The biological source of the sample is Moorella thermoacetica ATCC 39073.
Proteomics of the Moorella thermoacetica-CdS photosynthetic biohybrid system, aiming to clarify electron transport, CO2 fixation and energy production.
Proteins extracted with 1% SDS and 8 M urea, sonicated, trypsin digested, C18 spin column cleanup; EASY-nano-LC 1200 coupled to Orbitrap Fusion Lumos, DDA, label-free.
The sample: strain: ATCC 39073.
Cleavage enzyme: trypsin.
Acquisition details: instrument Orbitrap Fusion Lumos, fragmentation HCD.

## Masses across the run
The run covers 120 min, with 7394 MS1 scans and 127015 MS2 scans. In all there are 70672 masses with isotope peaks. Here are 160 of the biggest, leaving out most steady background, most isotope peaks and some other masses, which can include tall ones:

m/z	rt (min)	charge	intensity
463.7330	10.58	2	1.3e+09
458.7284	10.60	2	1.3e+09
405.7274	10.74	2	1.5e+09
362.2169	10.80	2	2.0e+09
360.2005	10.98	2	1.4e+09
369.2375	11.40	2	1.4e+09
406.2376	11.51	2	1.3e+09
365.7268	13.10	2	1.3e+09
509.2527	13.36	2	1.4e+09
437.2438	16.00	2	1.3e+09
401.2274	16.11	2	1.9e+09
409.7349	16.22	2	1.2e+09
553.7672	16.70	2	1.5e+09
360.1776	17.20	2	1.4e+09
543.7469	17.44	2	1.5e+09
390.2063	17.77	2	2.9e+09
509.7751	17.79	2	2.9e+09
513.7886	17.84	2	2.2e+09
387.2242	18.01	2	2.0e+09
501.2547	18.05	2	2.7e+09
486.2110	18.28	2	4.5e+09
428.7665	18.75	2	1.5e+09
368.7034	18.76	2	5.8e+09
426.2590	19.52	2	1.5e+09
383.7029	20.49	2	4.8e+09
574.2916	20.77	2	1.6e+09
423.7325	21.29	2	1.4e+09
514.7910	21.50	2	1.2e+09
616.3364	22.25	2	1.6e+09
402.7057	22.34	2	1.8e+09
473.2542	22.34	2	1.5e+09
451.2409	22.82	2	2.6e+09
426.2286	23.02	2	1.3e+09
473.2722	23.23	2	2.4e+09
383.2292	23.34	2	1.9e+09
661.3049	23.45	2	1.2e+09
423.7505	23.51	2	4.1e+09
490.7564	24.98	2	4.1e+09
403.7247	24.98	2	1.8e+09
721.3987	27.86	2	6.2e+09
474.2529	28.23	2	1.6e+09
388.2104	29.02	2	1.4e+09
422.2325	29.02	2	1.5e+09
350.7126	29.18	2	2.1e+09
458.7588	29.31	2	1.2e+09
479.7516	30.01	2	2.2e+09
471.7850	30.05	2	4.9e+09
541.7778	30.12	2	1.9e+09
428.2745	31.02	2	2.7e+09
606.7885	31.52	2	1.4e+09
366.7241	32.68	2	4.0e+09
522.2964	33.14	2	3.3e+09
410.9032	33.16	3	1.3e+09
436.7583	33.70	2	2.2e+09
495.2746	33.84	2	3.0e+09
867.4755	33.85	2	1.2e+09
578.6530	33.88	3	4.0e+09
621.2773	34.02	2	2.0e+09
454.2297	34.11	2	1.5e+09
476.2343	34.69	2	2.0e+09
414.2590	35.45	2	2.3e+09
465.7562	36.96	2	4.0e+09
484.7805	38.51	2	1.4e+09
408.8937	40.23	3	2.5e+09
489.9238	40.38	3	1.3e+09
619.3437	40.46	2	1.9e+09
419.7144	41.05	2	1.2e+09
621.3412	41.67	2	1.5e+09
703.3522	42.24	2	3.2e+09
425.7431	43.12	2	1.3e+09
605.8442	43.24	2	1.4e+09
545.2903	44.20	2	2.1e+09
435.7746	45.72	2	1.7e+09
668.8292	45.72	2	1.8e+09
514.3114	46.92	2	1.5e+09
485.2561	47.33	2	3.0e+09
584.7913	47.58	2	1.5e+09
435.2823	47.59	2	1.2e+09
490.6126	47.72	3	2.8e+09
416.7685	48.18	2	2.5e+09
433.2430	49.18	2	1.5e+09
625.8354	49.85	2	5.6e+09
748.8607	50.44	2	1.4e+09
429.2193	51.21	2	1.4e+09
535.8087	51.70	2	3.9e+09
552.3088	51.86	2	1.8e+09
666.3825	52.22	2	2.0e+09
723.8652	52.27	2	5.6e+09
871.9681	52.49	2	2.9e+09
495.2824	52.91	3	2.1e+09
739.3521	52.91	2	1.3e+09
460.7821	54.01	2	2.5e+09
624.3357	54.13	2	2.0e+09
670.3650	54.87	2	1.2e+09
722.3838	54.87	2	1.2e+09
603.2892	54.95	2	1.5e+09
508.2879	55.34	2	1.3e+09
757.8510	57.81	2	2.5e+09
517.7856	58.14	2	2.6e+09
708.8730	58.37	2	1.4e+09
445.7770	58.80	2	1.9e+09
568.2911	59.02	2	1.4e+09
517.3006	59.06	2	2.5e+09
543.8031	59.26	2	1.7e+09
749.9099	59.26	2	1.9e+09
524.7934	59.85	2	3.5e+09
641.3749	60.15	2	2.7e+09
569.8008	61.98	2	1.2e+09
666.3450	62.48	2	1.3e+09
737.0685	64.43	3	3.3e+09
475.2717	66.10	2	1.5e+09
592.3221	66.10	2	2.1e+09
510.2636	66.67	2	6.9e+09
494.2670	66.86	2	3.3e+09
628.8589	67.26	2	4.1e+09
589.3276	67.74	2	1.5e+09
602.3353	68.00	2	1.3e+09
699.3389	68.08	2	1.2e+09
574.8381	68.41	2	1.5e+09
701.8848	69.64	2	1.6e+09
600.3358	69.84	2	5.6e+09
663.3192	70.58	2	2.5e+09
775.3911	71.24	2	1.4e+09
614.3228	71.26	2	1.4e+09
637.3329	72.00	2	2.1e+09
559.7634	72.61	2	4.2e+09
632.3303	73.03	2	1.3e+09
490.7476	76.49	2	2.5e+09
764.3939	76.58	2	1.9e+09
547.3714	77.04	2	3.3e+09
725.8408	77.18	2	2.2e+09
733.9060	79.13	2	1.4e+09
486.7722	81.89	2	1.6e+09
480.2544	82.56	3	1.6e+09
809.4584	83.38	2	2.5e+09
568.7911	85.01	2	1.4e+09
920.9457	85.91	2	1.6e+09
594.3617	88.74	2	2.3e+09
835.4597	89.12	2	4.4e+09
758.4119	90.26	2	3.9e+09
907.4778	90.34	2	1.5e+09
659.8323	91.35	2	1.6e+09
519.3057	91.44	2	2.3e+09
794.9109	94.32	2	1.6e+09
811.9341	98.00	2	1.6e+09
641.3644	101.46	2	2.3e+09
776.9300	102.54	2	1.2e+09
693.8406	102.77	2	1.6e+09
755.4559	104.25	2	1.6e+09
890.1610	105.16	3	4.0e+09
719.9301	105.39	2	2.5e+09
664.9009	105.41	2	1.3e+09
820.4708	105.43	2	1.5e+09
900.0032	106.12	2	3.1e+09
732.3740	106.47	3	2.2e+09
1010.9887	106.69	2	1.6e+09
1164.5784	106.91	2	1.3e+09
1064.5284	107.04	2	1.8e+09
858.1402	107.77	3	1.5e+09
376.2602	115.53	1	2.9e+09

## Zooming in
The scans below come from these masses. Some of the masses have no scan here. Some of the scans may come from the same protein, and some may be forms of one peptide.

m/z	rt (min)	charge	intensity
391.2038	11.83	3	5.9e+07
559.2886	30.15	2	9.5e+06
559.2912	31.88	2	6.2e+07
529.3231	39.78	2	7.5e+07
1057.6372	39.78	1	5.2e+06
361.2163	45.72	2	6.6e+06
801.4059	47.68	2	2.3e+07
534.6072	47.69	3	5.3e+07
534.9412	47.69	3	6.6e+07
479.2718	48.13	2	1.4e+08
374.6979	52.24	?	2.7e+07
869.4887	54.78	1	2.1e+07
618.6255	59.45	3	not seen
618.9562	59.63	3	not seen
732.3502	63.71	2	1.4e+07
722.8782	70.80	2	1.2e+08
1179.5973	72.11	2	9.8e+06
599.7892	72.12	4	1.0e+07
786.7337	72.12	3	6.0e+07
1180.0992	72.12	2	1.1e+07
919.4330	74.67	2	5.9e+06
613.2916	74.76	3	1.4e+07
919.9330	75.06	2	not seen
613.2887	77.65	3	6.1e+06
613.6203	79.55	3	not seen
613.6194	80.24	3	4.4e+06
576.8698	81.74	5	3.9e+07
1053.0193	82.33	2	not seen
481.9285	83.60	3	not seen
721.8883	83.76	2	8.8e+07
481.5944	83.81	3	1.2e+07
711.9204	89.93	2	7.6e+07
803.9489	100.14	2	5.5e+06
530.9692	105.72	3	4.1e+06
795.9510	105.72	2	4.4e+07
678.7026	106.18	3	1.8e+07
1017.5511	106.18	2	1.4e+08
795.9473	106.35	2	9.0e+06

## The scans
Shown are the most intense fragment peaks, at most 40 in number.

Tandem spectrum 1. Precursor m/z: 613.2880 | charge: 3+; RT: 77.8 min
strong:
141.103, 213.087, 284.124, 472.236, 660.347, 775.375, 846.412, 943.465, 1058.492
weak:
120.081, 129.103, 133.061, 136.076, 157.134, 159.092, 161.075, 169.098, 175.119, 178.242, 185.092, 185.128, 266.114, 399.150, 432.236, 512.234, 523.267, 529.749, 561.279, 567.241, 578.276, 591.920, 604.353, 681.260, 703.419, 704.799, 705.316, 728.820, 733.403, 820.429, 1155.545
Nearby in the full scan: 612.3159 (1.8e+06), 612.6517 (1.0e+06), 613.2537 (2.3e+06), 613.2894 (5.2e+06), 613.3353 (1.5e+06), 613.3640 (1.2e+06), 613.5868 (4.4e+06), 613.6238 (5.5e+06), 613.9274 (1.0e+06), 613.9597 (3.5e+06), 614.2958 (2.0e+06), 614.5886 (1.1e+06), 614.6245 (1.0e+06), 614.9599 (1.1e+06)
ID: DNHGQEPPEMVAAAMLK (tentative, 60%); alternatively other (tentative, 40%)
Source protein: 2,5-dihydroxypyridine 5,6-dioxygenase (Moth_2293, Q2RG59), if the peptide is right
Ion assignments:
129.103 → y1-H2O+
604.353 → y6+
681.260 → b6+
703.419 → y7+

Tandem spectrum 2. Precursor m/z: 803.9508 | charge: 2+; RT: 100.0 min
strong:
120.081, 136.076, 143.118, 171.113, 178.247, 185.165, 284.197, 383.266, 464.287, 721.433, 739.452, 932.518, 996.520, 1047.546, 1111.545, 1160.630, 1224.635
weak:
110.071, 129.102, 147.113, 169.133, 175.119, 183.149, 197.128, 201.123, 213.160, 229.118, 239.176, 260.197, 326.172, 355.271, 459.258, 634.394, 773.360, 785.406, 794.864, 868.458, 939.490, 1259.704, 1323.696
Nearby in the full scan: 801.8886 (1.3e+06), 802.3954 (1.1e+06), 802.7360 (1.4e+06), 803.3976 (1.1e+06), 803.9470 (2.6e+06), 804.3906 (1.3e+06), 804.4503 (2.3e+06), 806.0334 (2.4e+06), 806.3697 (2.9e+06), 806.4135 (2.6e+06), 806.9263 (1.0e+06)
ID: GILVIDGAM[Oxidation]SGIGFLK (confident, 99%)
Source protein: 2,5-dihydroxypyridine 5,6-dioxygenase (Moth_2293, Q2RG59)
Ion assignments:
120.081 → F immonium
129.102 → y1-H2O+
143.118 → a2+
147.113 → y1+
171.113 → b2+
185.165 → int(LV-CO)
201.123 → int(ID-CO)
213.160 → int(LV)
229.118 → int(ID)
260.197 → y2+
284.197 → b3+
355.271 → a4+
383.266 → b4+
464.287 → y4+
634.394 → y6+
868.458 → y8+
932.518 → y10-CH4SO+
939.490 → y9+
996.520 → y10+
1047.546 → y11-CH4SO+
1111.545 → y11+
1160.630 → y12-CH4SO+
1224.635 → y12+
1259.704 → y13-CH4SO+
1323.696 → y13+

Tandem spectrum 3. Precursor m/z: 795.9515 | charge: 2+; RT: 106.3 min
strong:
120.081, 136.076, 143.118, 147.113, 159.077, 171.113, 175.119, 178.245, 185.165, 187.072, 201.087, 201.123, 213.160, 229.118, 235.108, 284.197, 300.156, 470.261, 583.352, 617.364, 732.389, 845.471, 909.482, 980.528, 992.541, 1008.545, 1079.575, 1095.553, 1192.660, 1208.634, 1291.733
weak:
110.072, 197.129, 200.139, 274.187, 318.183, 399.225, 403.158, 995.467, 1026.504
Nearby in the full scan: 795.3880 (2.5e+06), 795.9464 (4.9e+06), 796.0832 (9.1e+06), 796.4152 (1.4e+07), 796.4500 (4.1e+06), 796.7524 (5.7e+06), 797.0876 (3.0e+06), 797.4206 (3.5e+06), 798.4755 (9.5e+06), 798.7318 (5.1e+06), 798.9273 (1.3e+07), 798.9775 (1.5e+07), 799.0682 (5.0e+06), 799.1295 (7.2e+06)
Compared with scan 2, this peptide measures about 16.00 Da lighter. The peaks in common include that scan's b2+, b3+ and y1+. Shifted by that mass: scan 2's y10+ to 980.528, y11+ to 1095.553, y12+ to 1208.634.
ID: GILVIDGAMSGIGFLK (fairly confident, 90%)
Source protein: 2,5-dihydroxypyridine 5,6-dioxygenase (Moth_2293, Q2RG59)
Ion assignments:
120.081 → F immonium
143.118 → a2+
147.113 → y1+
171.113 → b2+
284.197 → b3+
318.183 → int(IGF)
617.364 → y6-NH3+
980.528 → y10+
1095.553 → y11+
1208.634 → y12+

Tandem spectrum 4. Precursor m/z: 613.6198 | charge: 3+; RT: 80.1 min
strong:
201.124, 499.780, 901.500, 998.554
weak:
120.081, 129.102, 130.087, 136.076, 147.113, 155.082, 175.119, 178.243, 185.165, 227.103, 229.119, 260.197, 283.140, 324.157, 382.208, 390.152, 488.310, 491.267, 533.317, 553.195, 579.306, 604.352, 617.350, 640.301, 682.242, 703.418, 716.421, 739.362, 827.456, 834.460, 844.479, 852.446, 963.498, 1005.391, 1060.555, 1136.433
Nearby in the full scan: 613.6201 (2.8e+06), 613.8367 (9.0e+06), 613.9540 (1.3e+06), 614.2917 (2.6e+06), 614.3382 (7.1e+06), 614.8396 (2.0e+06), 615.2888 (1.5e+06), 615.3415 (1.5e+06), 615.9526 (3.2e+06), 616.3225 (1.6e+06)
ID: DN[Deamidated]HGQEPPEMVAAAMLK (leaning, 70%); alternatively DNHGQ[Deamidated]EPPEMVAAAMLK (doubtful, 25%)
Source protein: 2,5-dihydroxypyridine 5,6-dioxygenase (Moth_2293, Q2RG59)
Ion assignments for the leading candidate:
129.102 → y1-H2O+
130.087 → y1-NH3+
147.113 → y1+
260.197 → y2+
324.157 → int(EPP)
390.152 → b7++
533.317 → y5+
553.195 → b5+
579.306 → y11++
604.352 → y6+
682.242 → b6+
703.418 → y7+
834.460 → y8+
963.498 → y9+
1005.391 → b9+
1060.555 → y10+
1136.433 → b10+

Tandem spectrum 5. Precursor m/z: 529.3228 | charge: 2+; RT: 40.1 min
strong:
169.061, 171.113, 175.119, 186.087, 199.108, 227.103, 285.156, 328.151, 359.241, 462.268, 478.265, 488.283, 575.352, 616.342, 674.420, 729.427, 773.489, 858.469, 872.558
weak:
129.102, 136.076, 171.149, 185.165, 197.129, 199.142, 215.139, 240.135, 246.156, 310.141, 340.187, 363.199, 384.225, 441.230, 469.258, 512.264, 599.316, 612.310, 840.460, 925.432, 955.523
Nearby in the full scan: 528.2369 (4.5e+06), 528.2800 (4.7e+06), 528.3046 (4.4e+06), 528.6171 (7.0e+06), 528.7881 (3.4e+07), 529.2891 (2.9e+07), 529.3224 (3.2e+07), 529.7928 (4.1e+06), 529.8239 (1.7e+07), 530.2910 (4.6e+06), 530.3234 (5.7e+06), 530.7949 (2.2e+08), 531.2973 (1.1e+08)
ID: GQVVVLVTSR (confident, 99%)
Source protein: 2,5-dihydroxypyridine 5,6-dioxygenase (Moth_2293, Q2RG59)
Ion assignments:
169.061 → b2-NH3+
175.119 → y1+
186.087 → b2+
285.156 → b3+
363.199 → y3+
384.225 → b4+
462.268 → y4+
575.352 → y5+
674.420 → y6+
773.489 → y7+
872.558 → y8+
Probably co-isolated: TPEIQELAR/2 at m/z 528.79, with b2+ 199.108, y2+ 246.156, b3+ 328.151, y3+ 359.241, y4+ 488.283, y5+ 616.342, y6+ 729.427, y7+ 858.469, y8+ 955.523

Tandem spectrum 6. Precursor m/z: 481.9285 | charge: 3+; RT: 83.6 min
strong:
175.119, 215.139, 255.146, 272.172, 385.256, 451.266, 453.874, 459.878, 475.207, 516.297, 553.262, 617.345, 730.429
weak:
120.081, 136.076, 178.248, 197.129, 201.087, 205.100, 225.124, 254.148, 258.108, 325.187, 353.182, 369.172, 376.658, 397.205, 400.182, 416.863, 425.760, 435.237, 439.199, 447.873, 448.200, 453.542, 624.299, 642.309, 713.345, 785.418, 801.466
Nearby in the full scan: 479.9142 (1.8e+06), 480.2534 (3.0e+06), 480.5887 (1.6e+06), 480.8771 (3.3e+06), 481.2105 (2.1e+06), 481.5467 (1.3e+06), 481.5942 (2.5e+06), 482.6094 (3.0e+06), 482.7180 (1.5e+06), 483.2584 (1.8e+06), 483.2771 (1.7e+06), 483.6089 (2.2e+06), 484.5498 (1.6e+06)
ID: ELGAEAAAITMLPR selected as M+1 (confident, 99%)
Source protein: 2,5-dihydroxypyridine 5,6-dioxygenase (Moth_2293, Q2RG59)
Ion assignments:
175.119 → y1+
201.087 → int(AE)
215.139 → a2+
225.124 → b2-H2O+
255.146 → y2-NH3+
258.108 → int(GAE)
272.172 → y2+
353.182 → b4-H2O+
385.256 → y3+
516.297 → y4+
553.262 → b6-H2O+
617.345 → y5+
624.299 → b7-H2O+
642.309 → b7+
713.345 → b8+
730.429 → y6+
801.466 → y7+

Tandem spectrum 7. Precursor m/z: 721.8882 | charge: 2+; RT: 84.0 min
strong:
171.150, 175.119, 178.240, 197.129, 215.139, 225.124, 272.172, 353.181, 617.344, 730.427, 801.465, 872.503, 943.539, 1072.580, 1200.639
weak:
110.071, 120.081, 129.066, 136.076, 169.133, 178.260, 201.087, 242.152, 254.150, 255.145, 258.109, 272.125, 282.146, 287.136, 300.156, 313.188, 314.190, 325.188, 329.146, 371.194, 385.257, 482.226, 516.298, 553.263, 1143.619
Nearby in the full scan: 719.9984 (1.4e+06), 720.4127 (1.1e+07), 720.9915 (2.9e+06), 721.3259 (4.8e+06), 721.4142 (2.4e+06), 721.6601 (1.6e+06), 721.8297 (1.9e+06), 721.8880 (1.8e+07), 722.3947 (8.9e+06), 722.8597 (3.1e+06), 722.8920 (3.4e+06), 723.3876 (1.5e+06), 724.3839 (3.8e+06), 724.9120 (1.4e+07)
ID: ELGAEAAAITMLPR (confident, 99%)
Source protein: 2,5-dihydroxypyridine 5,6-dioxygenase (Moth_2293, Q2RG59)
Ion assignments:
129.066 → int(GA)
175.119 → y1+
201.087 → int(AE)
215.139 → a2+
225.124 → b2-H2O+
242.152 → int(LGA)
255.145 → y2-NH3+
258.109 → int(GAE)
272.125 → int(AEA)
272.172 → y2+
282.146 → b3-H2O+
300.156 → b3+
329.146 → int(GAEA)
353.181 → b4-H2O+
371.194 → b4+
385.257 → y3+
482.226 → b5-H2O+
516.298 → y4+
553.263 → b6-H2O+
617.344 → y5+
730.427 → y6+
801.465 → y7+
872.503 → y8+
943.539 → y9+
1072.580 → y10+
1143.619 → y11+
1200.639 → y12+

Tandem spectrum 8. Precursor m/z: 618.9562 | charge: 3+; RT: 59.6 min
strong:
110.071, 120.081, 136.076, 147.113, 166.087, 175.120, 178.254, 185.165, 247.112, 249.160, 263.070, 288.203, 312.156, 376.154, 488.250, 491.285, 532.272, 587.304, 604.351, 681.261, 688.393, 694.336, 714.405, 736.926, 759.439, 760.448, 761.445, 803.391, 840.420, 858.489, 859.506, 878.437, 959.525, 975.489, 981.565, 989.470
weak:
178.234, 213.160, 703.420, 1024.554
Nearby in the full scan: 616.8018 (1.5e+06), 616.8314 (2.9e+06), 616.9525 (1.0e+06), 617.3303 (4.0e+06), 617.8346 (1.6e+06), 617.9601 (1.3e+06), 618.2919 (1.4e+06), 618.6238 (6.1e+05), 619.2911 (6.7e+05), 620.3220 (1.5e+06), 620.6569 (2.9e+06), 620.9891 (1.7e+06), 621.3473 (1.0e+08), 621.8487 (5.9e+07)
ID: DNHGQEPPEM[Oxidation]VAAAMLK selected as M+1 (leaning, 70%); alternatively other (doubtful, 30%)
Source protein: 2,5-dihydroxypyridine 5,6-dioxygenase (Moth_2293, Q2RG59), if the peptide is right
Ion assignments:
110.071 → H immonium
147.113 → y1+
587.304 → y11++
604.351 → y6+
681.261 → b6+
703.420 → y7+

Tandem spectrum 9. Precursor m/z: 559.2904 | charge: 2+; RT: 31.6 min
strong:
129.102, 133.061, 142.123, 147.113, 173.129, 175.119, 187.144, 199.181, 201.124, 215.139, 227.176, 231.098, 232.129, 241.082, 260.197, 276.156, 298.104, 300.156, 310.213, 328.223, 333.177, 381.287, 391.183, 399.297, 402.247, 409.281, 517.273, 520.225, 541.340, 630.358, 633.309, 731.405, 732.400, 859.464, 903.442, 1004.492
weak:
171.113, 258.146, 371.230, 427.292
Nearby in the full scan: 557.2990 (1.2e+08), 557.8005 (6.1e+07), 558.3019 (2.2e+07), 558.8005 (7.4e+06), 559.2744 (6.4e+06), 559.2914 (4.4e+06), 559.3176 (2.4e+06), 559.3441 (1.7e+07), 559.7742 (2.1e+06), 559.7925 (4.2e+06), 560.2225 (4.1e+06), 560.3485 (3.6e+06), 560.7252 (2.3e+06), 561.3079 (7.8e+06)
ID: LTGNVLEDEK (confident, 99%)
Source protein: 2,5-dihydroxypyridine 5,6-dioxygenase (Moth_2293, Q2RG59)
Ion assignments:
129.102 → y1-H2O+
147.113 → y1+
187.144 → a2+
215.139 → b2+
258.146 → y2-H2O+
276.156 → y2+
391.183 → y3+
520.225 → y4+
633.309 → y5+
903.442 → y8+
1004.492 → y9+
Probably co-isolated: EEGATLDNIR/2 at m/z 559.28, with y1+ 175.119, y3+ 402.247, y4+ 517.273, y5+ 630.358, y6+ 731.405, y8+ 859.464

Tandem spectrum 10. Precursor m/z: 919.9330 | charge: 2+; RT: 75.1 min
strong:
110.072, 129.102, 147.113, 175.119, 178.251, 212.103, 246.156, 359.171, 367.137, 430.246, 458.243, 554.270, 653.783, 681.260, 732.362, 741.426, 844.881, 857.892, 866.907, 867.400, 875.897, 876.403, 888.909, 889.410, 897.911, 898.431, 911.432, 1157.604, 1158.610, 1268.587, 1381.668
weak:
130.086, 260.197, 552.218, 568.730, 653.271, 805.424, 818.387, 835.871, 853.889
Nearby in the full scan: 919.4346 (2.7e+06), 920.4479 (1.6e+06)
ID: DNHGQEPPEMVAAAMLK selected as M+1 (fairly confident, 85%); alternatively other (doubtful, 15%)
Source protein: 2,5-dihydroxypyridine 5,6-dioxygenase (Moth_2293, Q2RG59)
Ion assignments:
110.072 → H immonium
129.102 → y1-H2O+
130.086 → y1-NH3+
147.113 → y1+
260.197 → y2+
367.137 → b3+
552.218 → b5+
653.271 → b12++
681.260 → b6+
1157.604 → y11+
1158.610 → y11+ iso1

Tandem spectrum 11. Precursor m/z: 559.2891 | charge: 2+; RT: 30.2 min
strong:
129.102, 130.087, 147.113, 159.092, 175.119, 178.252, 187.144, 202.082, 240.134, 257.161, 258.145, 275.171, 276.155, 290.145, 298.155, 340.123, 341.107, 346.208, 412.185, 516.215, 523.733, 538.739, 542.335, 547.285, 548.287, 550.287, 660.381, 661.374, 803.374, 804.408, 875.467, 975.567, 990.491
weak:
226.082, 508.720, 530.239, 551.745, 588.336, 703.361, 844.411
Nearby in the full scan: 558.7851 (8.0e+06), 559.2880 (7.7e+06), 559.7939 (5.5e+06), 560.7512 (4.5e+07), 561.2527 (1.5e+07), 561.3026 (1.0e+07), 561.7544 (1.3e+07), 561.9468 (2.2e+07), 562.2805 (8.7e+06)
ID: LTGNVLEDEK (doubtful, 30%); alternatively VTGNILEDEK (doubtful, 30%); alternatively other (tentative, 40%)
Source protein: 2,5-dihydroxypyridine 5,6-dioxygenase (Moth_2293, Q2RG59), if the peptide is right
Ion assignments for the leading candidate:
129.102 → y1-H2O+
130.087 → y1-NH3+
147.113 → y1+
187.144 → a2+
258.145 → y2-H2O+
276.155 → y2+
550.287 → precursor-H2O++
Probably co-isolated: KWTDELAQK/2 at m/z 559.80, with y2+ 275.171, y3+ 346.208, y5+ 588.336, y6+ 703.361, y7+ 804.408, y8+ 990.491

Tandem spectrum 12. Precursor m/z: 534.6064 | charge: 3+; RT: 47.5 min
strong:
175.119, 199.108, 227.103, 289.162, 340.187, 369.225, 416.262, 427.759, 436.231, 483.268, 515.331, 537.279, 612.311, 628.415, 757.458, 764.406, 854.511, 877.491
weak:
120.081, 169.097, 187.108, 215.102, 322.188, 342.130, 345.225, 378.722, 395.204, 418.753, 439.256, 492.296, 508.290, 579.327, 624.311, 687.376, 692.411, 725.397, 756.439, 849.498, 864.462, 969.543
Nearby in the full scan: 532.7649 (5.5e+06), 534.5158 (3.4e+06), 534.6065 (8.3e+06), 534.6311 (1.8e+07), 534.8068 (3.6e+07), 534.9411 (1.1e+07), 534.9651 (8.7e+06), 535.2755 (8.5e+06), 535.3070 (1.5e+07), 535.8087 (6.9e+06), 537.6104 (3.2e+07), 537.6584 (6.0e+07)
ID: GTVHIALGDNSTFGGR (confident, 99%)
Source protein: 2,5-dihydroxypyridine 5,6-dioxygenase (Moth_2293, Q2RG59)
Ion assignments:
120.081 → F immonium
175.119 → y1+
289.162 → y3+
395.204 → b4+
436.231 → y4+
508.290 → b5+
537.279 → y5+
579.327 → b6+
624.311 → y6+
692.411 → b7+
864.462 → b9+
Probably co-isolated: VDPEIVAAVR/2 at m/z 534.81, with b2+ 215.102, y3+ 345.225, y4+ 416.262, y5+ 515.331, y6+ 628.415, y7+ 757.458, y8+ 854.511, y9+ 969.543

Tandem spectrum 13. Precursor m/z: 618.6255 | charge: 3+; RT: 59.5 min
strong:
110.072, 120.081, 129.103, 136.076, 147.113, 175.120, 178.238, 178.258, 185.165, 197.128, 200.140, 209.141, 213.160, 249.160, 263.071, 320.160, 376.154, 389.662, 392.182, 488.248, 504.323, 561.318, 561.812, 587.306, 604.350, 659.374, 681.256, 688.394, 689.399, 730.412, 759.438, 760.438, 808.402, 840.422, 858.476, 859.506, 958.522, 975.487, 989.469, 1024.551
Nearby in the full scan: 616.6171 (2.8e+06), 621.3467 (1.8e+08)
ID: DNHGQEPPEM[Oxidation]VAAAMLK (fairly confident, 90%)
Source protein: 2,5-dihydroxypyridine 5,6-dioxygenase (Moth_2293, Q2RG59)
Ion assignments:
110.072 → H immonium
129.103 → y1-H2O+
147.113 → y1+
389.662 → b7++
587.306 → y11++
604.350 → y6+
681.256 → b6+

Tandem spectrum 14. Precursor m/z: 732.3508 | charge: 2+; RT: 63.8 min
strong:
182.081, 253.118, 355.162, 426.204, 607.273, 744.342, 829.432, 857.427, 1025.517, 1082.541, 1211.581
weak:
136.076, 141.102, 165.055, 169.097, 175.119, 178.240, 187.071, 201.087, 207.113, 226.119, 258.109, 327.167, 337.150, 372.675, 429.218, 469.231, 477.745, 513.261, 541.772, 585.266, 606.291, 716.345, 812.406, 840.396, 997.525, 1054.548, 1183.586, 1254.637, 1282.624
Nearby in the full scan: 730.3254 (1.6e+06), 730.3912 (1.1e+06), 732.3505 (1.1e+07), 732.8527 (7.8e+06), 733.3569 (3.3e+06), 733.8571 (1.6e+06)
ID: RPGDFGNLPAGEAY (confident, 99%)
Source protein: 2,5-dihydroxypyridine 5,6-dioxygenase (Moth_2293, Q2RG59)
Ion assignments:
136.076 → Y immonium
141.102 → int(PA-CO)
169.097 → int(PA)
182.081 → y1+
187.071 → int(GE)
201.087 → int(EA)
226.119 → int(PAG)
253.118 → y2+
258.109 → int(AGE)
355.162 → int(PAGE)
372.675 → b7++
429.218 → b8++
469.231 → b9-NH3++
477.745 → b9++
513.261 → b10++
541.772 → b11++
606.291 → b12++
607.273 → y6+
716.345 → a7+
744.342 → b7+
829.432 → a8+
840.396 → b8-NH3+
857.427 → b8+
997.525 → a10+
1025.517 → b10+
1054.548 → a11+
1082.541 → b11+
1183.586 → a12+
1211.581 → b12+
1282.624 → b13+

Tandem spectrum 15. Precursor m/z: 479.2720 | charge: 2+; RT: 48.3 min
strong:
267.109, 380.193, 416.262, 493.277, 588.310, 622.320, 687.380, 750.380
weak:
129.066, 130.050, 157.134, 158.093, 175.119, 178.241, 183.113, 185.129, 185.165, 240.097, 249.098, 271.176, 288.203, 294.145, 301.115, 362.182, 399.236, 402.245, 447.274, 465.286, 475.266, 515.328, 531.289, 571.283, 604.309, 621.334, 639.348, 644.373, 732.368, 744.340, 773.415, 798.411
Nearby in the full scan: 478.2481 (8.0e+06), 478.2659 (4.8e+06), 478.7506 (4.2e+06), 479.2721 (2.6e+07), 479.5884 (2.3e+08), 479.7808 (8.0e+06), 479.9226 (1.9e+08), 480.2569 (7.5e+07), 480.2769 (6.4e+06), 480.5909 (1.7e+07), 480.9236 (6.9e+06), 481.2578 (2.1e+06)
ID: ALEEILNR (leaning, 80%); alternatively AILEEGVAR (doubtful, 5%); alternatively other (doubtful, 15%)
Source protein: 2,5-dihydroxypyridine 5,6-dioxygenase (Moth_2293, Q2RG59), if the peptide is right
Ion assignments for the leading candidate:
157.134 → a2+
158.093 → y1-NH3+
175.119 → y1+
185.129 → b2+
402.245 → y3+
515.328 → y4+
644.373 → y5+
773.415 → y6+
Probably co-isolated: EHLIEQVGDQLR/3 at m/z 479.59, with b2+ 267.109, y2+ 288.203, b3+ 380.193, y3+ 416.262, b4+ 493.277, y4+ 531.289, y5+ 588.310, b5+ 622.320, y6+ 687.380, b6+ 750.380

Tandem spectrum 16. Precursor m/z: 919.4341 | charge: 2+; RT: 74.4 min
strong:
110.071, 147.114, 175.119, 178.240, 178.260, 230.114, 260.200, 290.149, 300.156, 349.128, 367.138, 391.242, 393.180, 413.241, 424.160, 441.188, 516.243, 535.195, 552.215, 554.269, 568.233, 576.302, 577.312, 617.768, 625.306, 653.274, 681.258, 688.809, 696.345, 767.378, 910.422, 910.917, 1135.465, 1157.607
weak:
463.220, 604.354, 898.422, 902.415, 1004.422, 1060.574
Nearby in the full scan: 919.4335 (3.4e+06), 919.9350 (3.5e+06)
Relative to scan 13, the neutral mass is about 16.00 Da lighter. Recurring here: that scan's b6+, y1+ and y6+.
ID: DNHGQEPPEMVAAAMLK (confident, 99%)
Source protein: 2,5-dihydroxypyridine 5,6-dioxygenase (Moth_2293, Q2RG59)
Ion assignments:
110.071 → H immonium
147.114 → y1+
260.200 → y2+
349.128 → b3-H2O+
367.138 → b3+
391.242 → y3+
424.160 → b4+
535.195 → b5-NH3+
552.215 → b5+
554.269 → int(PPEMV)
568.233 → b10++
604.354 → y6+
617.768 → b11++
625.306 → int(PPEMVA)
653.274 → b12++
681.258 → b6+
688.809 → b13++
910.422 → precursor-H2O++
910.917 → precursor-NH3++
1004.422 → b9+
1060.574 → y10+
1135.465 → b10+
1157.607 → y11+

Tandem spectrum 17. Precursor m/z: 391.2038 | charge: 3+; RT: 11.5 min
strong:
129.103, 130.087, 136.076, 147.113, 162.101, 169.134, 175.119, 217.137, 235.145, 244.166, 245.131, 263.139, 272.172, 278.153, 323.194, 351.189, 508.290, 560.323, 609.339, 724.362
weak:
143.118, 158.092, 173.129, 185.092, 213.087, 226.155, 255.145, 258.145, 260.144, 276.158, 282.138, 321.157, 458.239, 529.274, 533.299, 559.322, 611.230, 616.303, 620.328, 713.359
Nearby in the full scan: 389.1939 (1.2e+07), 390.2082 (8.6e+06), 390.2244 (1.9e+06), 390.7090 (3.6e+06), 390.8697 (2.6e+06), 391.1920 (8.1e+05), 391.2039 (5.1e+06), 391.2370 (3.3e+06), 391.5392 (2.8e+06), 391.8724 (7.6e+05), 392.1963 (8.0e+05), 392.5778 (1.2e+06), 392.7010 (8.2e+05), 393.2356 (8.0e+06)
ID: RGHPDTGLYR (confident, 99%)
Source protein: 2,5-dihydroxypyridine 5,6-dioxygenase (Moth_2293, Q2RG59)
Ion assignments:
136.076 → Y immonium
158.092 → y1-NH3+
175.119 → y1+
282.138 → b5++
321.157 → y2-NH3+
323.194 → a3+
351.189 → b3+
508.290 → y4+
609.339 → y5+
724.362 → y6+

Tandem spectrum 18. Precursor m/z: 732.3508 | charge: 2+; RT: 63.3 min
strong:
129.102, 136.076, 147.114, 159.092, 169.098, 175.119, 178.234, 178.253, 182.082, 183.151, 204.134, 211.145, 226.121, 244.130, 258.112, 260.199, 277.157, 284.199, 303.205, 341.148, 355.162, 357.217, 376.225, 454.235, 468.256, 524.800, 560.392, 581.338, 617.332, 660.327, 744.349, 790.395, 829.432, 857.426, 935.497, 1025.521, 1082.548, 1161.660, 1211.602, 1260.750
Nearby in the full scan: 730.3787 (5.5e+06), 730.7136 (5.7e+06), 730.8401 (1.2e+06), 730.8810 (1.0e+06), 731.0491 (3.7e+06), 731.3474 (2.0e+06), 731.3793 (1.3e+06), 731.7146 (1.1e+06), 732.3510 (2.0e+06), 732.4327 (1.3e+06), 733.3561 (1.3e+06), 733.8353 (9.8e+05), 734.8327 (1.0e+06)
The same precursor as scan 14. The peaks in common include scan 14's b7+, b8+, b10+, b11+, b12+ and y1+.
ID: RPGDFGNLPAGEAY (fairly confident, 85%); alternatively other (doubtful, 15%)
Source protein: 2,5-dihydroxypyridine 5,6-dioxygenase (Moth_2293, Q2RG59)
Ion assignments:
136.076 → Y immonium
182.082 → y1+
744.349 → b7+
857.426 → b8+
1025.521 → b10+
1082.548 → b11+
1211.602 → b12+

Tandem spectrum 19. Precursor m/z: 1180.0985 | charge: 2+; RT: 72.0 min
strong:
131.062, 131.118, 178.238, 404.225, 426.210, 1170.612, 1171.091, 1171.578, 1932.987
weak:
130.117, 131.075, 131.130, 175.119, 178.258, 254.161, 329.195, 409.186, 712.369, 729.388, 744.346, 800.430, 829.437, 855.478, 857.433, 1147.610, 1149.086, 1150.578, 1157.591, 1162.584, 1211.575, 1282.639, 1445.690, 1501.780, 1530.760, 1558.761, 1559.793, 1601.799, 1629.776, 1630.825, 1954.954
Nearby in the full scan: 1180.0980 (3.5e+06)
ID: RPGDFGNLPAGEAYIAPVEGTAR selected as M+1 (confident, 99%)
Source protein: 2,5-dihydroxypyridine 5,6-dioxygenase (Moth_2293, Q2RG59)
Ion assignments:
175.119 → y1+
254.161 → b2+
329.195 → y3-H2O+
404.225 → y4+
409.186 → b4-NH3+
426.210 → b4+
712.369 → y7-NH3+
729.388 → y7+
744.346 → b7+
800.430 → y8+
829.437 → a8+
857.433 → b8+
1147.610 → y11+
1170.612 → precursor-H2O++
1171.091 → precursor-NH3++
1211.575 → b12+
1282.639 → b13+
1445.690 → b14+
1501.780 → y15+
1558.761 → b15+
1601.799 → a16+
1629.776 → b16+
1932.987 → y19+
1954.954 → b19+

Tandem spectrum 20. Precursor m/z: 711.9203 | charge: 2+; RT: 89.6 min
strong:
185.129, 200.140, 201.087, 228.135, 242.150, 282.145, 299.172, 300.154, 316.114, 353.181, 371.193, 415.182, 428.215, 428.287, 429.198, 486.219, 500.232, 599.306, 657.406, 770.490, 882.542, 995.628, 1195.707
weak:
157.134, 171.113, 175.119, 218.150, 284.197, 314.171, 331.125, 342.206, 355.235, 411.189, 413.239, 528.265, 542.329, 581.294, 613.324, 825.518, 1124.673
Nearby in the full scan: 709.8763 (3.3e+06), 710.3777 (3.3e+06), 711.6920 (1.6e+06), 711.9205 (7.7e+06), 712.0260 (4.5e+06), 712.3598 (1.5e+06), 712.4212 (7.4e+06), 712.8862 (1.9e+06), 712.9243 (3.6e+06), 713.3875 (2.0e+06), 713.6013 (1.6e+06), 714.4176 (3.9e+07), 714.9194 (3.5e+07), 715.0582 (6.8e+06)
ID: NIAELGIGLNPLAK (confident, 99%)
Source protein: 2,5-dihydroxypyridine 5,6-dioxygenase (Moth_2293, Q2RG59)
Ion assignments:
157.134 → int(IA-CO)
171.113 → int(LG)
185.129 → int(IA)
200.140 → a2+
201.087 → int(AE)
218.150 → y2+
228.135 → b2+
282.145 → b3-NH3+
284.197 → int(LGI)
299.172 → b3+
300.154 → int(ELG)
314.171 → int(IAE)
371.193 → int(AELG)
411.189 → b4-NH3+
413.239 → int(ELGI)
428.215 → b4+
428.287 → y4+
542.329 → y5+
581.294 → b6-NH3+
825.518 → y8+
882.542 → y9+
995.628 → y10+
1124.673 → y11+
1195.707 → y12+

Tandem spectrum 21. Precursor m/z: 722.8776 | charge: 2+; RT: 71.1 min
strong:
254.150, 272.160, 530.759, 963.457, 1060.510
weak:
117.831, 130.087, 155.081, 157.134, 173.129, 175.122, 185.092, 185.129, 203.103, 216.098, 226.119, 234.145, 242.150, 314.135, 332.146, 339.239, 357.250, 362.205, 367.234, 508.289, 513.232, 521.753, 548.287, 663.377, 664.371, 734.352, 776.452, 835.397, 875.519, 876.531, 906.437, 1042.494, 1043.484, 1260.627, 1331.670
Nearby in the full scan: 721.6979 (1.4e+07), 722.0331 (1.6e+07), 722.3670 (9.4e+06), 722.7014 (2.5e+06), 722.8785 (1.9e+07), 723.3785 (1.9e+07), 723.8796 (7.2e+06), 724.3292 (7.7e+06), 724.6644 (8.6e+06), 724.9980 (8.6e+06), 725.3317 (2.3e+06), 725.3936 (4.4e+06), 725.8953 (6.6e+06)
ID: IASLPGATADMLER (confident, 99%)
Source protein: 2,5-dihydroxypyridine 5,6-dioxygenase (Moth_2293, Q2RG59)
Ion assignments:
155.081 → int(PG)
157.134 → a2+
175.122 → y1+
185.129 → b2+
226.119 → int(PGA)
254.150 → b3-H2O+
272.160 → b3+
367.234 → b4-H2O+
513.232 → int(PGATAD)
521.753 → y10-H2O++
530.759 → y10++
548.287 → y4+
734.352 → y6+
835.397 → y7+
906.437 → y8+
963.457 → y9+
1042.494 → y10-H2O+
1043.484 → y10-NH3+
1060.510 → y10+
1260.627 → y12+
1331.670 → y13+
Probably co-isolated: TTELNEEQTNQVISTLQSK/3 at m/z 721.70, with b2+ 203.103, y2+ 234.145, b3+ 332.146, y3+ 362.205, y7+ 776.452, y8+ 875.519

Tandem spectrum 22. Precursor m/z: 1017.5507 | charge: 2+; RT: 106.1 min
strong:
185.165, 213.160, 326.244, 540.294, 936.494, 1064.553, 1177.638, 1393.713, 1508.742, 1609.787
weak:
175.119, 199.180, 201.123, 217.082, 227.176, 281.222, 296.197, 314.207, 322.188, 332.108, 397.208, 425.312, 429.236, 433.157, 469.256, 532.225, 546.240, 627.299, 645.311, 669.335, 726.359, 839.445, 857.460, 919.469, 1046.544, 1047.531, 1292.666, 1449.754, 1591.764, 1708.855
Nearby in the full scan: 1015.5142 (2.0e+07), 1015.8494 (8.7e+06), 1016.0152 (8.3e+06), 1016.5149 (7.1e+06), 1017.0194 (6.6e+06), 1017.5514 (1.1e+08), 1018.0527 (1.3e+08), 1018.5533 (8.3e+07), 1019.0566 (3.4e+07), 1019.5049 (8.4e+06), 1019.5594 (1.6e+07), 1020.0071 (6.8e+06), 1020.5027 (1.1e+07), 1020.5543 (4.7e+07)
ID: VLIVTDTDLQPLGEAFFR (confident, 99%)
Source protein: 2,5-dihydroxypyridine 5,6-dioxygenase (Moth_2293, Q2RG59)
Ion assignments:
175.119 → y1+
185.165 → a2+
199.180 → int(LI-CO)
201.123 → int(VT)
213.160 → b2+
217.082 → int(TD)
227.176 → int(LI)
296.197 → int(IVT-H2O)
314.207 → int(IVT)
322.188 → y2+
326.244 → b3+
332.108 → int(DTD)
397.208 → int(PLGE)
425.312 → b4+
429.236 → int(IVTD)
433.157 → int(TDTD)
469.256 → y3+
540.294 → y4+
669.335 → y5+
726.359 → y6+
839.445 → y7+
857.460 → b8+
919.469 → y8-NH3+
936.494 → y8+
1046.544 → y9-H2O+
1047.531 → y9-NH3+
1064.553 → y9+
1177.638 → y10+
1292.666 → y11+
1393.713 → y12+
1508.742 → y13+
1591.764 → y14-H2O+
1609.787 → y14+
1708.855 → y15+

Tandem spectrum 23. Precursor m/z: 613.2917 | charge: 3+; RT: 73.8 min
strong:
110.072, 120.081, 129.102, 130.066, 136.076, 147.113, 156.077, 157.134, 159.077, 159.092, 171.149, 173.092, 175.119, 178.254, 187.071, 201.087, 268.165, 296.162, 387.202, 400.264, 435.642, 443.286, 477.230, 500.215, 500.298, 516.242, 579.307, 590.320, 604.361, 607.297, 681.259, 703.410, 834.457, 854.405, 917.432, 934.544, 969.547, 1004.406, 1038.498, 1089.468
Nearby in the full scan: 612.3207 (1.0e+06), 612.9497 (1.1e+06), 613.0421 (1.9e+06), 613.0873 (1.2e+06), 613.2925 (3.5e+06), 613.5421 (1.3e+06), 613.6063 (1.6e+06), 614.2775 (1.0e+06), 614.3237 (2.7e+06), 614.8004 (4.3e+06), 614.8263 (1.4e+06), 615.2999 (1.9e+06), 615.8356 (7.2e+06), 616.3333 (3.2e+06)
The same neutral mass as scan 16, at another charge. Recurring here: scan 16's b6+, b9+ and y1+.
ID: DNHGQEPPEMVAAAMLK (fairly confident, 90%)
Source protein: 2,5-dihydroxypyridine 5,6-dioxygenase (Moth_2293, Q2RG59)
Ion assignments:
110.072 → H immonium
129.102 → y1-H2O+
147.113 → y1+
579.307 → y11++
681.259 → b6+
834.457 → y8+
1004.406 → b9+

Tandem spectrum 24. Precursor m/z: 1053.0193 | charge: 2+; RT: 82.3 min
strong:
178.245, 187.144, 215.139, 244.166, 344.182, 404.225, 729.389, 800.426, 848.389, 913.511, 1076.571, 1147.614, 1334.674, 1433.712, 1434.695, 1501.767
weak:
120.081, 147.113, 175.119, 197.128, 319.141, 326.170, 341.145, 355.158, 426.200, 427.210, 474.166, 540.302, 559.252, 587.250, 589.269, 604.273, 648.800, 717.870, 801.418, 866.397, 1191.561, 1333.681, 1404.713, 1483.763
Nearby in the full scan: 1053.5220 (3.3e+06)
ID: GDFGNLPAGEAYIAPVEGTAR (confident, 99%)
Source protein: 2,5-dihydroxypyridine 5,6-dioxygenase (Moth_2293, Q2RG59)
Ion assignments:
120.081 → F immonium
175.119 → y1+
197.128 → int(PV)
319.141 → int(FGN)
326.170 → int(PVE)
404.225 → y4+
426.200 → int(PAGEA)
474.166 → b5-NH3+
587.250 → b6-NH3+
604.273 → b6+
729.389 → y7+
800.426 → y8+
913.511 → y9+
1076.571 → y10+
1147.614 → y11+
1333.681 → y13+
1334.674 → y13+ iso1
1404.713 → y14+
1483.763 → y15-H2O+
1501.767 → y15+

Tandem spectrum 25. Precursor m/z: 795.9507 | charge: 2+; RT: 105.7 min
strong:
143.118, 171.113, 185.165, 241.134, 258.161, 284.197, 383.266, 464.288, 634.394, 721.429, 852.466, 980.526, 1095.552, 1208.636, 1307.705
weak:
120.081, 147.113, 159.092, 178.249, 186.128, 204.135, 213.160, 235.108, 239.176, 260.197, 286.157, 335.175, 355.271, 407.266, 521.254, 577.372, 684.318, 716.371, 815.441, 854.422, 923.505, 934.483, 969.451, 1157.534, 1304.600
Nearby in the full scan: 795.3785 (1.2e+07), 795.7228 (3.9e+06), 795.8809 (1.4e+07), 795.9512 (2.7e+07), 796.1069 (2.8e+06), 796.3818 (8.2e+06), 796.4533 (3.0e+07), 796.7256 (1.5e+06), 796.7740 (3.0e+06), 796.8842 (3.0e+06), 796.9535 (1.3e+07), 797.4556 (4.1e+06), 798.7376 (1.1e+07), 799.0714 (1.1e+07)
Same precursor as scan 3. Shared peaks include scan 3's b2+, b3+, y1+, y10+, y11+ and y12+.
ID: GILVIDGAMSGIGFLK (confident, 99%)
Source protein: 2,5-dihydroxypyridine 5,6-dioxygenase (Moth_2293, Q2RG59)
Ion assignments:
120.081 → F immonium
143.118 → a2+
147.113 → y1+
171.113 → b2+
185.165 → int(LV-CO)
213.160 → int(LV)
260.197 → y2+
284.197 → b3+
355.271 → a4+
383.266 → b4+
407.266 → y3+
464.288 → y4+
577.372 → y5+
634.394 → y6+
721.429 → y7+
852.466 → y8+
923.505 → y9+
980.526 → y10+
1095.552 → y11+
1208.636 → y12+
1307.705 → y13+

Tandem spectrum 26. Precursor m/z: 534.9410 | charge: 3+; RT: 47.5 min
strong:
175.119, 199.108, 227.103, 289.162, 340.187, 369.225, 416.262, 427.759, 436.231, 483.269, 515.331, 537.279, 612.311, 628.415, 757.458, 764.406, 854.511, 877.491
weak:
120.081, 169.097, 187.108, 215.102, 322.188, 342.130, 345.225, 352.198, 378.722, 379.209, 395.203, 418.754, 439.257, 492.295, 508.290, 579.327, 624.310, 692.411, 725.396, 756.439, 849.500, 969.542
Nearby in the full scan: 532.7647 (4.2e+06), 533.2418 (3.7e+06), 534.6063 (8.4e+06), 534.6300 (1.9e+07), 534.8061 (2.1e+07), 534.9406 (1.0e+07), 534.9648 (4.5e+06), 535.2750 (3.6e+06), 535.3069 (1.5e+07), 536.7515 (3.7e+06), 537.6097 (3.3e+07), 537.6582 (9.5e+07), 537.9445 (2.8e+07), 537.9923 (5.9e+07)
ID: GTVHIALGDNSTFGGR selected as M+1 (confident, 99%)
Source protein: 2,5-dihydroxypyridine 5,6-dioxygenase (Moth_2293, Q2RG59)
Ion assignments:
120.081 → F immonium
175.119 → y1+
289.162 → y3+
395.203 → b4+
436.231 → y4+
508.290 → b5+
537.279 → y5+
579.327 → b6+
624.310 → y6+
692.411 → b7+

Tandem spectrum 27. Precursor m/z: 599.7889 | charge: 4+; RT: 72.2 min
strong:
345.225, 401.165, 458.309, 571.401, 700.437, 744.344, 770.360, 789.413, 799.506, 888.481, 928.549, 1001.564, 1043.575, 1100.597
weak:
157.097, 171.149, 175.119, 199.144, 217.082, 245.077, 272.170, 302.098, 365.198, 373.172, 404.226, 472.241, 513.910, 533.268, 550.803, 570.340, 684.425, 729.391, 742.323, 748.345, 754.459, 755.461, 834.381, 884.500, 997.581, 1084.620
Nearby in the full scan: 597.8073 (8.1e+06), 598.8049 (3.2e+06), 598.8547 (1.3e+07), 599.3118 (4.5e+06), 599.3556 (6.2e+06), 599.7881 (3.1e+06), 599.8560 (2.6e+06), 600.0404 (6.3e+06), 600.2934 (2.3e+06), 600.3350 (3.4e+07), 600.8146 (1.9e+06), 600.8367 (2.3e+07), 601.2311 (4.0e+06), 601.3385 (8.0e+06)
ID: RPGDFGNLPAGEAYIAPVEGTAR plus a calcium ion in place of two protons (+37.947 Da), site not determined (tentative, 40%); alternatively other (tentative, 60%)
Source protein: 2,5-dihydroxypyridine 5,6-dioxygenase (Moth_2293, Q2RG59), if the peptide is right
Ion assignments:
175.119 → y1+
365.198 → y7++
404.226 → y4+
533.268 → y5+
729.391 → y7+
742.323 → b14++
744.344 → b7+
770.360 → y15++
834.381 → b16++

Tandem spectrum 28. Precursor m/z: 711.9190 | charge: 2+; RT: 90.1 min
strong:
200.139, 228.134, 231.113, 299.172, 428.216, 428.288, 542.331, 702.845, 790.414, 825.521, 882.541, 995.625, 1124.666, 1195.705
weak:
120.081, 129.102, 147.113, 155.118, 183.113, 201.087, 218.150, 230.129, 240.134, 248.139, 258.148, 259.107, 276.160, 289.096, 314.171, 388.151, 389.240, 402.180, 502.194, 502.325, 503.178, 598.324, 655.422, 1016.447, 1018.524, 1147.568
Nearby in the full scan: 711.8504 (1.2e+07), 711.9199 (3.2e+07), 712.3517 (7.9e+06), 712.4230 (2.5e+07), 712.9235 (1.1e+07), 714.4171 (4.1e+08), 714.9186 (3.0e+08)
Same precursor as scan 20 and at about the same time. The peaks in common include scan 20's y2+, y4+, y5+, y8+, y9+, y10+, y11+ and y12+.
ID: NIAELGIGLNPLAK (confident, 99%)
Source protein: 2,5-dihydroxypyridine 5,6-dioxygenase (Moth_2293, Q2RG59)
Ion assignments:
129.102 → y1-H2O+
147.113 → y1+
200.139 → a2+
201.087 → int(AE)
218.150 → y2+
228.134 → b2+
299.172 → b3+
314.171 → int(IAE)
428.216 → b4+
428.288 → y4+
542.331 → y5+
598.324 → b6+
825.521 → y8+
882.541 → y9+
995.625 → y10+
1124.666 → y11+
1195.705 → y12+
Probably co-isolated: QFEDIC[Carbamidomethyl]QLLEK/2 at m/z 711.85, with y3+ 389.240, y4+ 502.325, y6+ 790.414, y8+ 1018.524, y9+ 1147.568

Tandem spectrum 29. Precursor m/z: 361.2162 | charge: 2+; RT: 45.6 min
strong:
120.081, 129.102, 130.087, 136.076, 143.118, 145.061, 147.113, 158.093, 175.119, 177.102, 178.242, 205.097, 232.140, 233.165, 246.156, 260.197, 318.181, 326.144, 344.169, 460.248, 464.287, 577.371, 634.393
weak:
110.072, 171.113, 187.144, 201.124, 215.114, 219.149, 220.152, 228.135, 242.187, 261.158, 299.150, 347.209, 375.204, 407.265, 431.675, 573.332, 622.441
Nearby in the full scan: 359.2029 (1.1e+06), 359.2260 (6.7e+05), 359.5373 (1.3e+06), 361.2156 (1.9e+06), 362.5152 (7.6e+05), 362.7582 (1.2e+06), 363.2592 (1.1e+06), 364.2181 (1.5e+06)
Against scan 25, this peptide measures about 869.47 Da lighter. The peaks in common include that scan's y1+, y2+, y3+, y4+, y5+ and y6+.
ID: SGIGFLK (confident, 99%)
Source protein: 2,5-dihydroxypyridine 5,6-dioxygenase (Moth_2293, Q2RG59)
Ion assignments:
120.081 → F immonium
129.102 → y1-H2O+
130.087 → y1-NH3+
145.061 → b2+
147.113 → y1+
228.135 → int(GIG)
242.187 → y2-H2O+
260.197 → y2+
318.181 → int(IGF)
375.204 → int(GIGF)
407.265 → y3+
464.287 → y4+
577.371 → y5+
634.393 → y6+

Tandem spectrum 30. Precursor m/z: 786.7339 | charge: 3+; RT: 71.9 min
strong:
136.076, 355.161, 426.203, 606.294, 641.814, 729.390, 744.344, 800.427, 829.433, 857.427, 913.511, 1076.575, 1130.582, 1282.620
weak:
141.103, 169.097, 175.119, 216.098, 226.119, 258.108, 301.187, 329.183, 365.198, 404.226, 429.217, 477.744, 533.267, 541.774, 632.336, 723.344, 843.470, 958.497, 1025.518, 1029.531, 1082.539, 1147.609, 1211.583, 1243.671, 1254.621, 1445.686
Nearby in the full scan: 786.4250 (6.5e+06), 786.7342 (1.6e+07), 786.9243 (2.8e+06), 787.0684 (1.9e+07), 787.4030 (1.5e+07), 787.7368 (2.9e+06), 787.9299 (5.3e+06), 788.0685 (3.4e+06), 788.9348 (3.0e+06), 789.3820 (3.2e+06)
Relative to scan 24, the neutral mass is about 253.16 Da heavier. The peaks in common include scan 24's y1+, y4+, y7+, y8+, y9+, y10+ and y11+. Shifted by that mass: that scan's b6+ to 857.427 (b8+ here).
ID: RPGDFGNLPAGEAYIAPVEGTAR (confident, 99%)
Source protein: 2,5-dihydroxypyridine 5,6-dioxygenase (Moth_2293, Q2RG59)
Ion assignments:
136.076 → Y immonium
141.103 → int(PA-CO)
169.097 → int(PA)
175.119 → y1+
226.119 → int(PAG)
258.108 → int(AGE)
355.161 → int(PAGE)
365.198 → y7++
404.226 → y4+
429.217 → b8++
477.744 → b9++
533.267 → y5+
541.774 → b11++
606.294 → b12++
632.336 → y6+
641.814 → b13++
723.344 → b14++
729.390 → y7+
744.344 → b7+
800.427 → y8+
829.433 → a8+
857.427 → b8+
913.511 → y9+
1025.518 → b10+
1076.575 → y10+
1082.539 → b11+
1130.582 → y11-NH3+
1147.609 → y11+
1211.583 → b12+
1254.621 → a13+
1282.620 → b13+
1445.686 → b14+
Probably co-isolated: SGALITADLALEQNR/2 at m/z 786.43, with b3+ 216.098, b4+ 329.183, y7+ 843.470, y8+ 958.497, y9+ 1029.531, y11+ 1243.671

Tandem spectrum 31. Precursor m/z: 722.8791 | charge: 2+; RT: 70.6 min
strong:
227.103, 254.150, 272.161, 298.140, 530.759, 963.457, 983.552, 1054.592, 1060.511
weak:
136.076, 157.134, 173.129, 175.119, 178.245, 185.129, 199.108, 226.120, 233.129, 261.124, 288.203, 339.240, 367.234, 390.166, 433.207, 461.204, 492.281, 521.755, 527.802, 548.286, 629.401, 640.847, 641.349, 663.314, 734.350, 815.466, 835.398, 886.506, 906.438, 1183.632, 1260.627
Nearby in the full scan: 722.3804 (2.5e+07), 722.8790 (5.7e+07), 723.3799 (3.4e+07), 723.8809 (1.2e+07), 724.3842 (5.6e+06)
Same precursor as scan 21. The peaks in common include scan 21's y4+, y6+, y7+, y8+, y9+, y10+, y10++ and y12+.
ID: IASLPGATADMLER (confident, 99%)
Source protein: 2,5-dihydroxypyridine 5,6-dioxygenase (Moth_2293, Q2RG59)
Ion assignments:
157.134 → a2+
175.119 → y1+
185.129 → b2+
226.120 → int(PGA)
254.150 → b3-H2O+
272.161 → b3+
367.234 → b4-H2O+
521.755 → y10-H2O++
530.759 → y10++
548.286 → y4+
663.314 → y5+
734.350 → y6+
835.398 → y7+
906.438 → y8+
963.457 → y9+
1060.511 → y10+
1260.627 → y12+
Probably co-isolated: YPEAPAGELVELR/2 at m/z 722.38, with b2+ 261.124, y2+ 288.203, b3+ 390.166, b4+ 461.204, y5+ 629.401, y7+ 815.466, y8+ 886.506, y9+ 983.552, y10+ 1054.592, y11+ 1183.632

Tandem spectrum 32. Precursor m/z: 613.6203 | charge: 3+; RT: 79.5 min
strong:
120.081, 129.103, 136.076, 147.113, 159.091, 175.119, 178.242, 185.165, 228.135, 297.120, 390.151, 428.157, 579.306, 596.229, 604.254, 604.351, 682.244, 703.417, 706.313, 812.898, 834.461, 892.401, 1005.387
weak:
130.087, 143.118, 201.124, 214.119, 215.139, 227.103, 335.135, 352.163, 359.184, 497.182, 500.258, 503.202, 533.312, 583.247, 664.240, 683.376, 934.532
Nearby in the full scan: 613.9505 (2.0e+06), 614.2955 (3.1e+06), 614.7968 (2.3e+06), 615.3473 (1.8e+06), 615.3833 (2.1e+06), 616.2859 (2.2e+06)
Relative to scan 16, this peptide measures about 0.99 Da heavier. Shared peaks include scan 16's y1+ and y6+. Moved by the same mass: that scan's b6+ to 682.244, b9+ to 1005.387.
ID: DN[Deamidated]HGQEPPEMVAAAMLK (tentative, 60%); alternatively DNHGQ[Deamidated]EPPEMVAAAMLK (doubtful, 25%); alternatively other (doubtful, 15%)
Source protein: 2,5-dihydroxypyridine 5,6-dioxygenase (Moth_2293, Q2RG59)
Ion assignments for the leading candidate:
129.103 → y1-H2O+
130.087 → y1-NH3+
147.113 → y1+
214.119 → int(AAA)
390.151 → b7++
503.202 → b9++
533.312 → y5+
579.306 → y11++
604.351 → y6+
664.240 → b6-H2O+
682.244 → b6+
703.417 → y7+
834.461 → y8+
1005.387 → b9+

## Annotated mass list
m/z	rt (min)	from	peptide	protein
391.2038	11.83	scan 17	RGHPDTGLYR	2,5-dihydroxypyridine 5,6-dioxygenase (Q2RG59)
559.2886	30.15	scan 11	LTGNVLEDEK (only a guess)	2,5-dihydroxypyridine 5,6-dioxygenase (Q2RG59), if the peptide is right
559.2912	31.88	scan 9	LTGNVLEDEK	2,5-dihydroxypyridine 5,6-dioxygenase (Q2RG59)
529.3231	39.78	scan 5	GQVVVLVTSR	2,5-dihydroxypyridine 5,6-dioxygenase (Q2RG59)
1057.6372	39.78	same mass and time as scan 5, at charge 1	GQVVVLVTSR	2,5-dihydroxypyridine 5,6-dioxygenase (Q2RG59)
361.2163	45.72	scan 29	SGIGFLK	2,5-dihydroxypyridine 5,6-dioxygenase (Q2RG59)
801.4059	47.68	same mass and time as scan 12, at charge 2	GTVHIALGDNSTFGGR	2,5-dihydroxypyridine 5,6-dioxygenase (Q2RG59)
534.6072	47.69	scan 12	GTVHIALGDNSTFGGR	2,5-dihydroxypyridine 5,6-dioxygenase (Q2RG59)
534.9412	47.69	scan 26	GTVHIALGDNSTFGGR selected as M+1	2,5-dihydroxypyridine 5,6-dioxygenase (Q2RG59)
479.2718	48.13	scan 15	ALEEILNR (uncertain)	2,5-dihydroxypyridine 5,6-dioxygenase (Q2RG59), if the peptide is right
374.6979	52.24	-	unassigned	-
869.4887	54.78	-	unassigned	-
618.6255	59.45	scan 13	DNHGQEPPEM[Oxidation]VAAAMLK	2,5-dihydroxypyridine 5,6-dioxygenase (Q2RG59)
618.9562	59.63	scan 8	DNHGQEPPEM[Oxidation]VAAAMLK selected as M+1 (uncertain)	2,5-dihydroxypyridine 5,6-dioxygenase (Q2RG59), if the peptide is right
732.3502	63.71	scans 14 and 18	RPGDFGNLPAGEAY	2,5-dihydroxypyridine 5,6-dioxygenase (Q2RG59)
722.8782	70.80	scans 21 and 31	IASLPGATADMLER	2,5-dihydroxypyridine 5,6-dioxygenase (Q2RG59)
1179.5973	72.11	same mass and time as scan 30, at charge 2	RPGDFGNLPAGEAYIAPVEGTAR	2,5-dihydroxypyridine 5,6-dioxygenase (Q2RG59)
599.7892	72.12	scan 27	RPGDFGNLPAGEAYIAPVEGTAR + a calcium ion in place of two protons (+37.947 Da) (site open) (only a guess)	2,5-dihydroxypyridine 5,6-dioxygenase (Q2RG59), if the peptide is right
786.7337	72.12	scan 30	RPGDFGNLPAGEAYIAPVEGTAR	2,5-dihydroxypyridine 5,6-dioxygenase (Q2RG59)
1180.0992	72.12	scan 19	RPGDFGNLPAGEAYIAPVEGTAR selected as M+1	2,5-dihydroxypyridine 5,6-dioxygenase (Q2RG59)
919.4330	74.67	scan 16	DNHGQEPPEMVAAAMLK	2,5-dihydroxypyridine 5,6-dioxygenase (Q2RG59)
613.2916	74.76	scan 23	DNHGQEPPEMVAAAMLK	2,5-dihydroxypyridine 5,6-dioxygenase (Q2RG59)
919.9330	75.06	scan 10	DNHGQEPPEMVAAAMLK selected as M+1	2,5-dihydroxypyridine 5,6-dioxygenase (Q2RG59)
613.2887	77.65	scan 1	DNHGQEPPEMVAAAMLK (uncertain)	2,5-dihydroxypyridine 5,6-dioxygenase (Q2RG59), if the peptide is right
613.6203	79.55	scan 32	DN[Deamidated]HGQEPPEMVAAAMLK (site uncertain)	2,5-dihydroxypyridine 5,6-dioxygenase (Q2RG59)
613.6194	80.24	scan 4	DN[Deamidated]HGQEPPEMVAAAMLK (site uncertain)	2,5-dihydroxypyridine 5,6-dioxygenase (Q2RG59)
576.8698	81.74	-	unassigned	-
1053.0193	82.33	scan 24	GDFGNLPAGEAYIAPVEGTAR	2,5-dihydroxypyridine 5,6-dioxygenase (Q2RG59)
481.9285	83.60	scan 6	ELGAEAAAITMLPR selected as M+1	2,5-dihydroxypyridine 5,6-dioxygenase (Q2RG59)
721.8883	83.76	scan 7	ELGAEAAAITMLPR	2,5-dihydroxypyridine 5,6-dioxygenase (Q2RG59)
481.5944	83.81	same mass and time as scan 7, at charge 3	ELGAEAAAITMLPR	2,5-dihydroxypyridine 5,6-dioxygenase (Q2RG59)
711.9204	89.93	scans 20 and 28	NIAELGIGLNPLAK	2,5-dihydroxypyridine 5,6-dioxygenase (Q2RG59)
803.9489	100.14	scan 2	GILVIDGAM[Oxidation]SGIGFLK	2,5-dihydroxypyridine 5,6-dioxygenase (Q2RG59)
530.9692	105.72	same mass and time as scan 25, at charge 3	GILVIDGAMSGIGFLK	2,5-dihydroxypyridine 5,6-dioxygenase (Q2RG59)
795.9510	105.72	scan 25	GILVIDGAMSGIGFLK	2,5-dihydroxypyridine 5,6-dioxygenase (Q2RG59)
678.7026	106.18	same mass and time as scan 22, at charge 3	VLIVTDTDLQPLGEAFFR	2,5-dihydroxypyridine 5,6-dioxygenase (Q2RG59)
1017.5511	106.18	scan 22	VLIVTDTDLQPLGEAFFR	2,5-dihydroxypyridine 5,6-dioxygenase (Q2RG59)
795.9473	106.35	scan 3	GILVIDGAMSGIGFLK	2,5-dihydroxypyridine 5,6-dioxygenase (Q2RG59)

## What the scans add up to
- Scans 2, 3, 4, 5, 6, 7, 9, 10, 12, 13, 14, 16, 17, 18, 19, 20, 21, 22, 23, 24, 25, 26, 28, 29, 30, 31 and 32: 14 peptides of 2,5-dihydroxypyridine 5,6-dioxygenase (Moth_2293, Q2RG59). These scans cover residues 24-41, 45-85, 103-116, 160-208, 244-267 and 270-285 of its 309 residues. Scans 1, 8, 11, 15 and 27 may belong here too.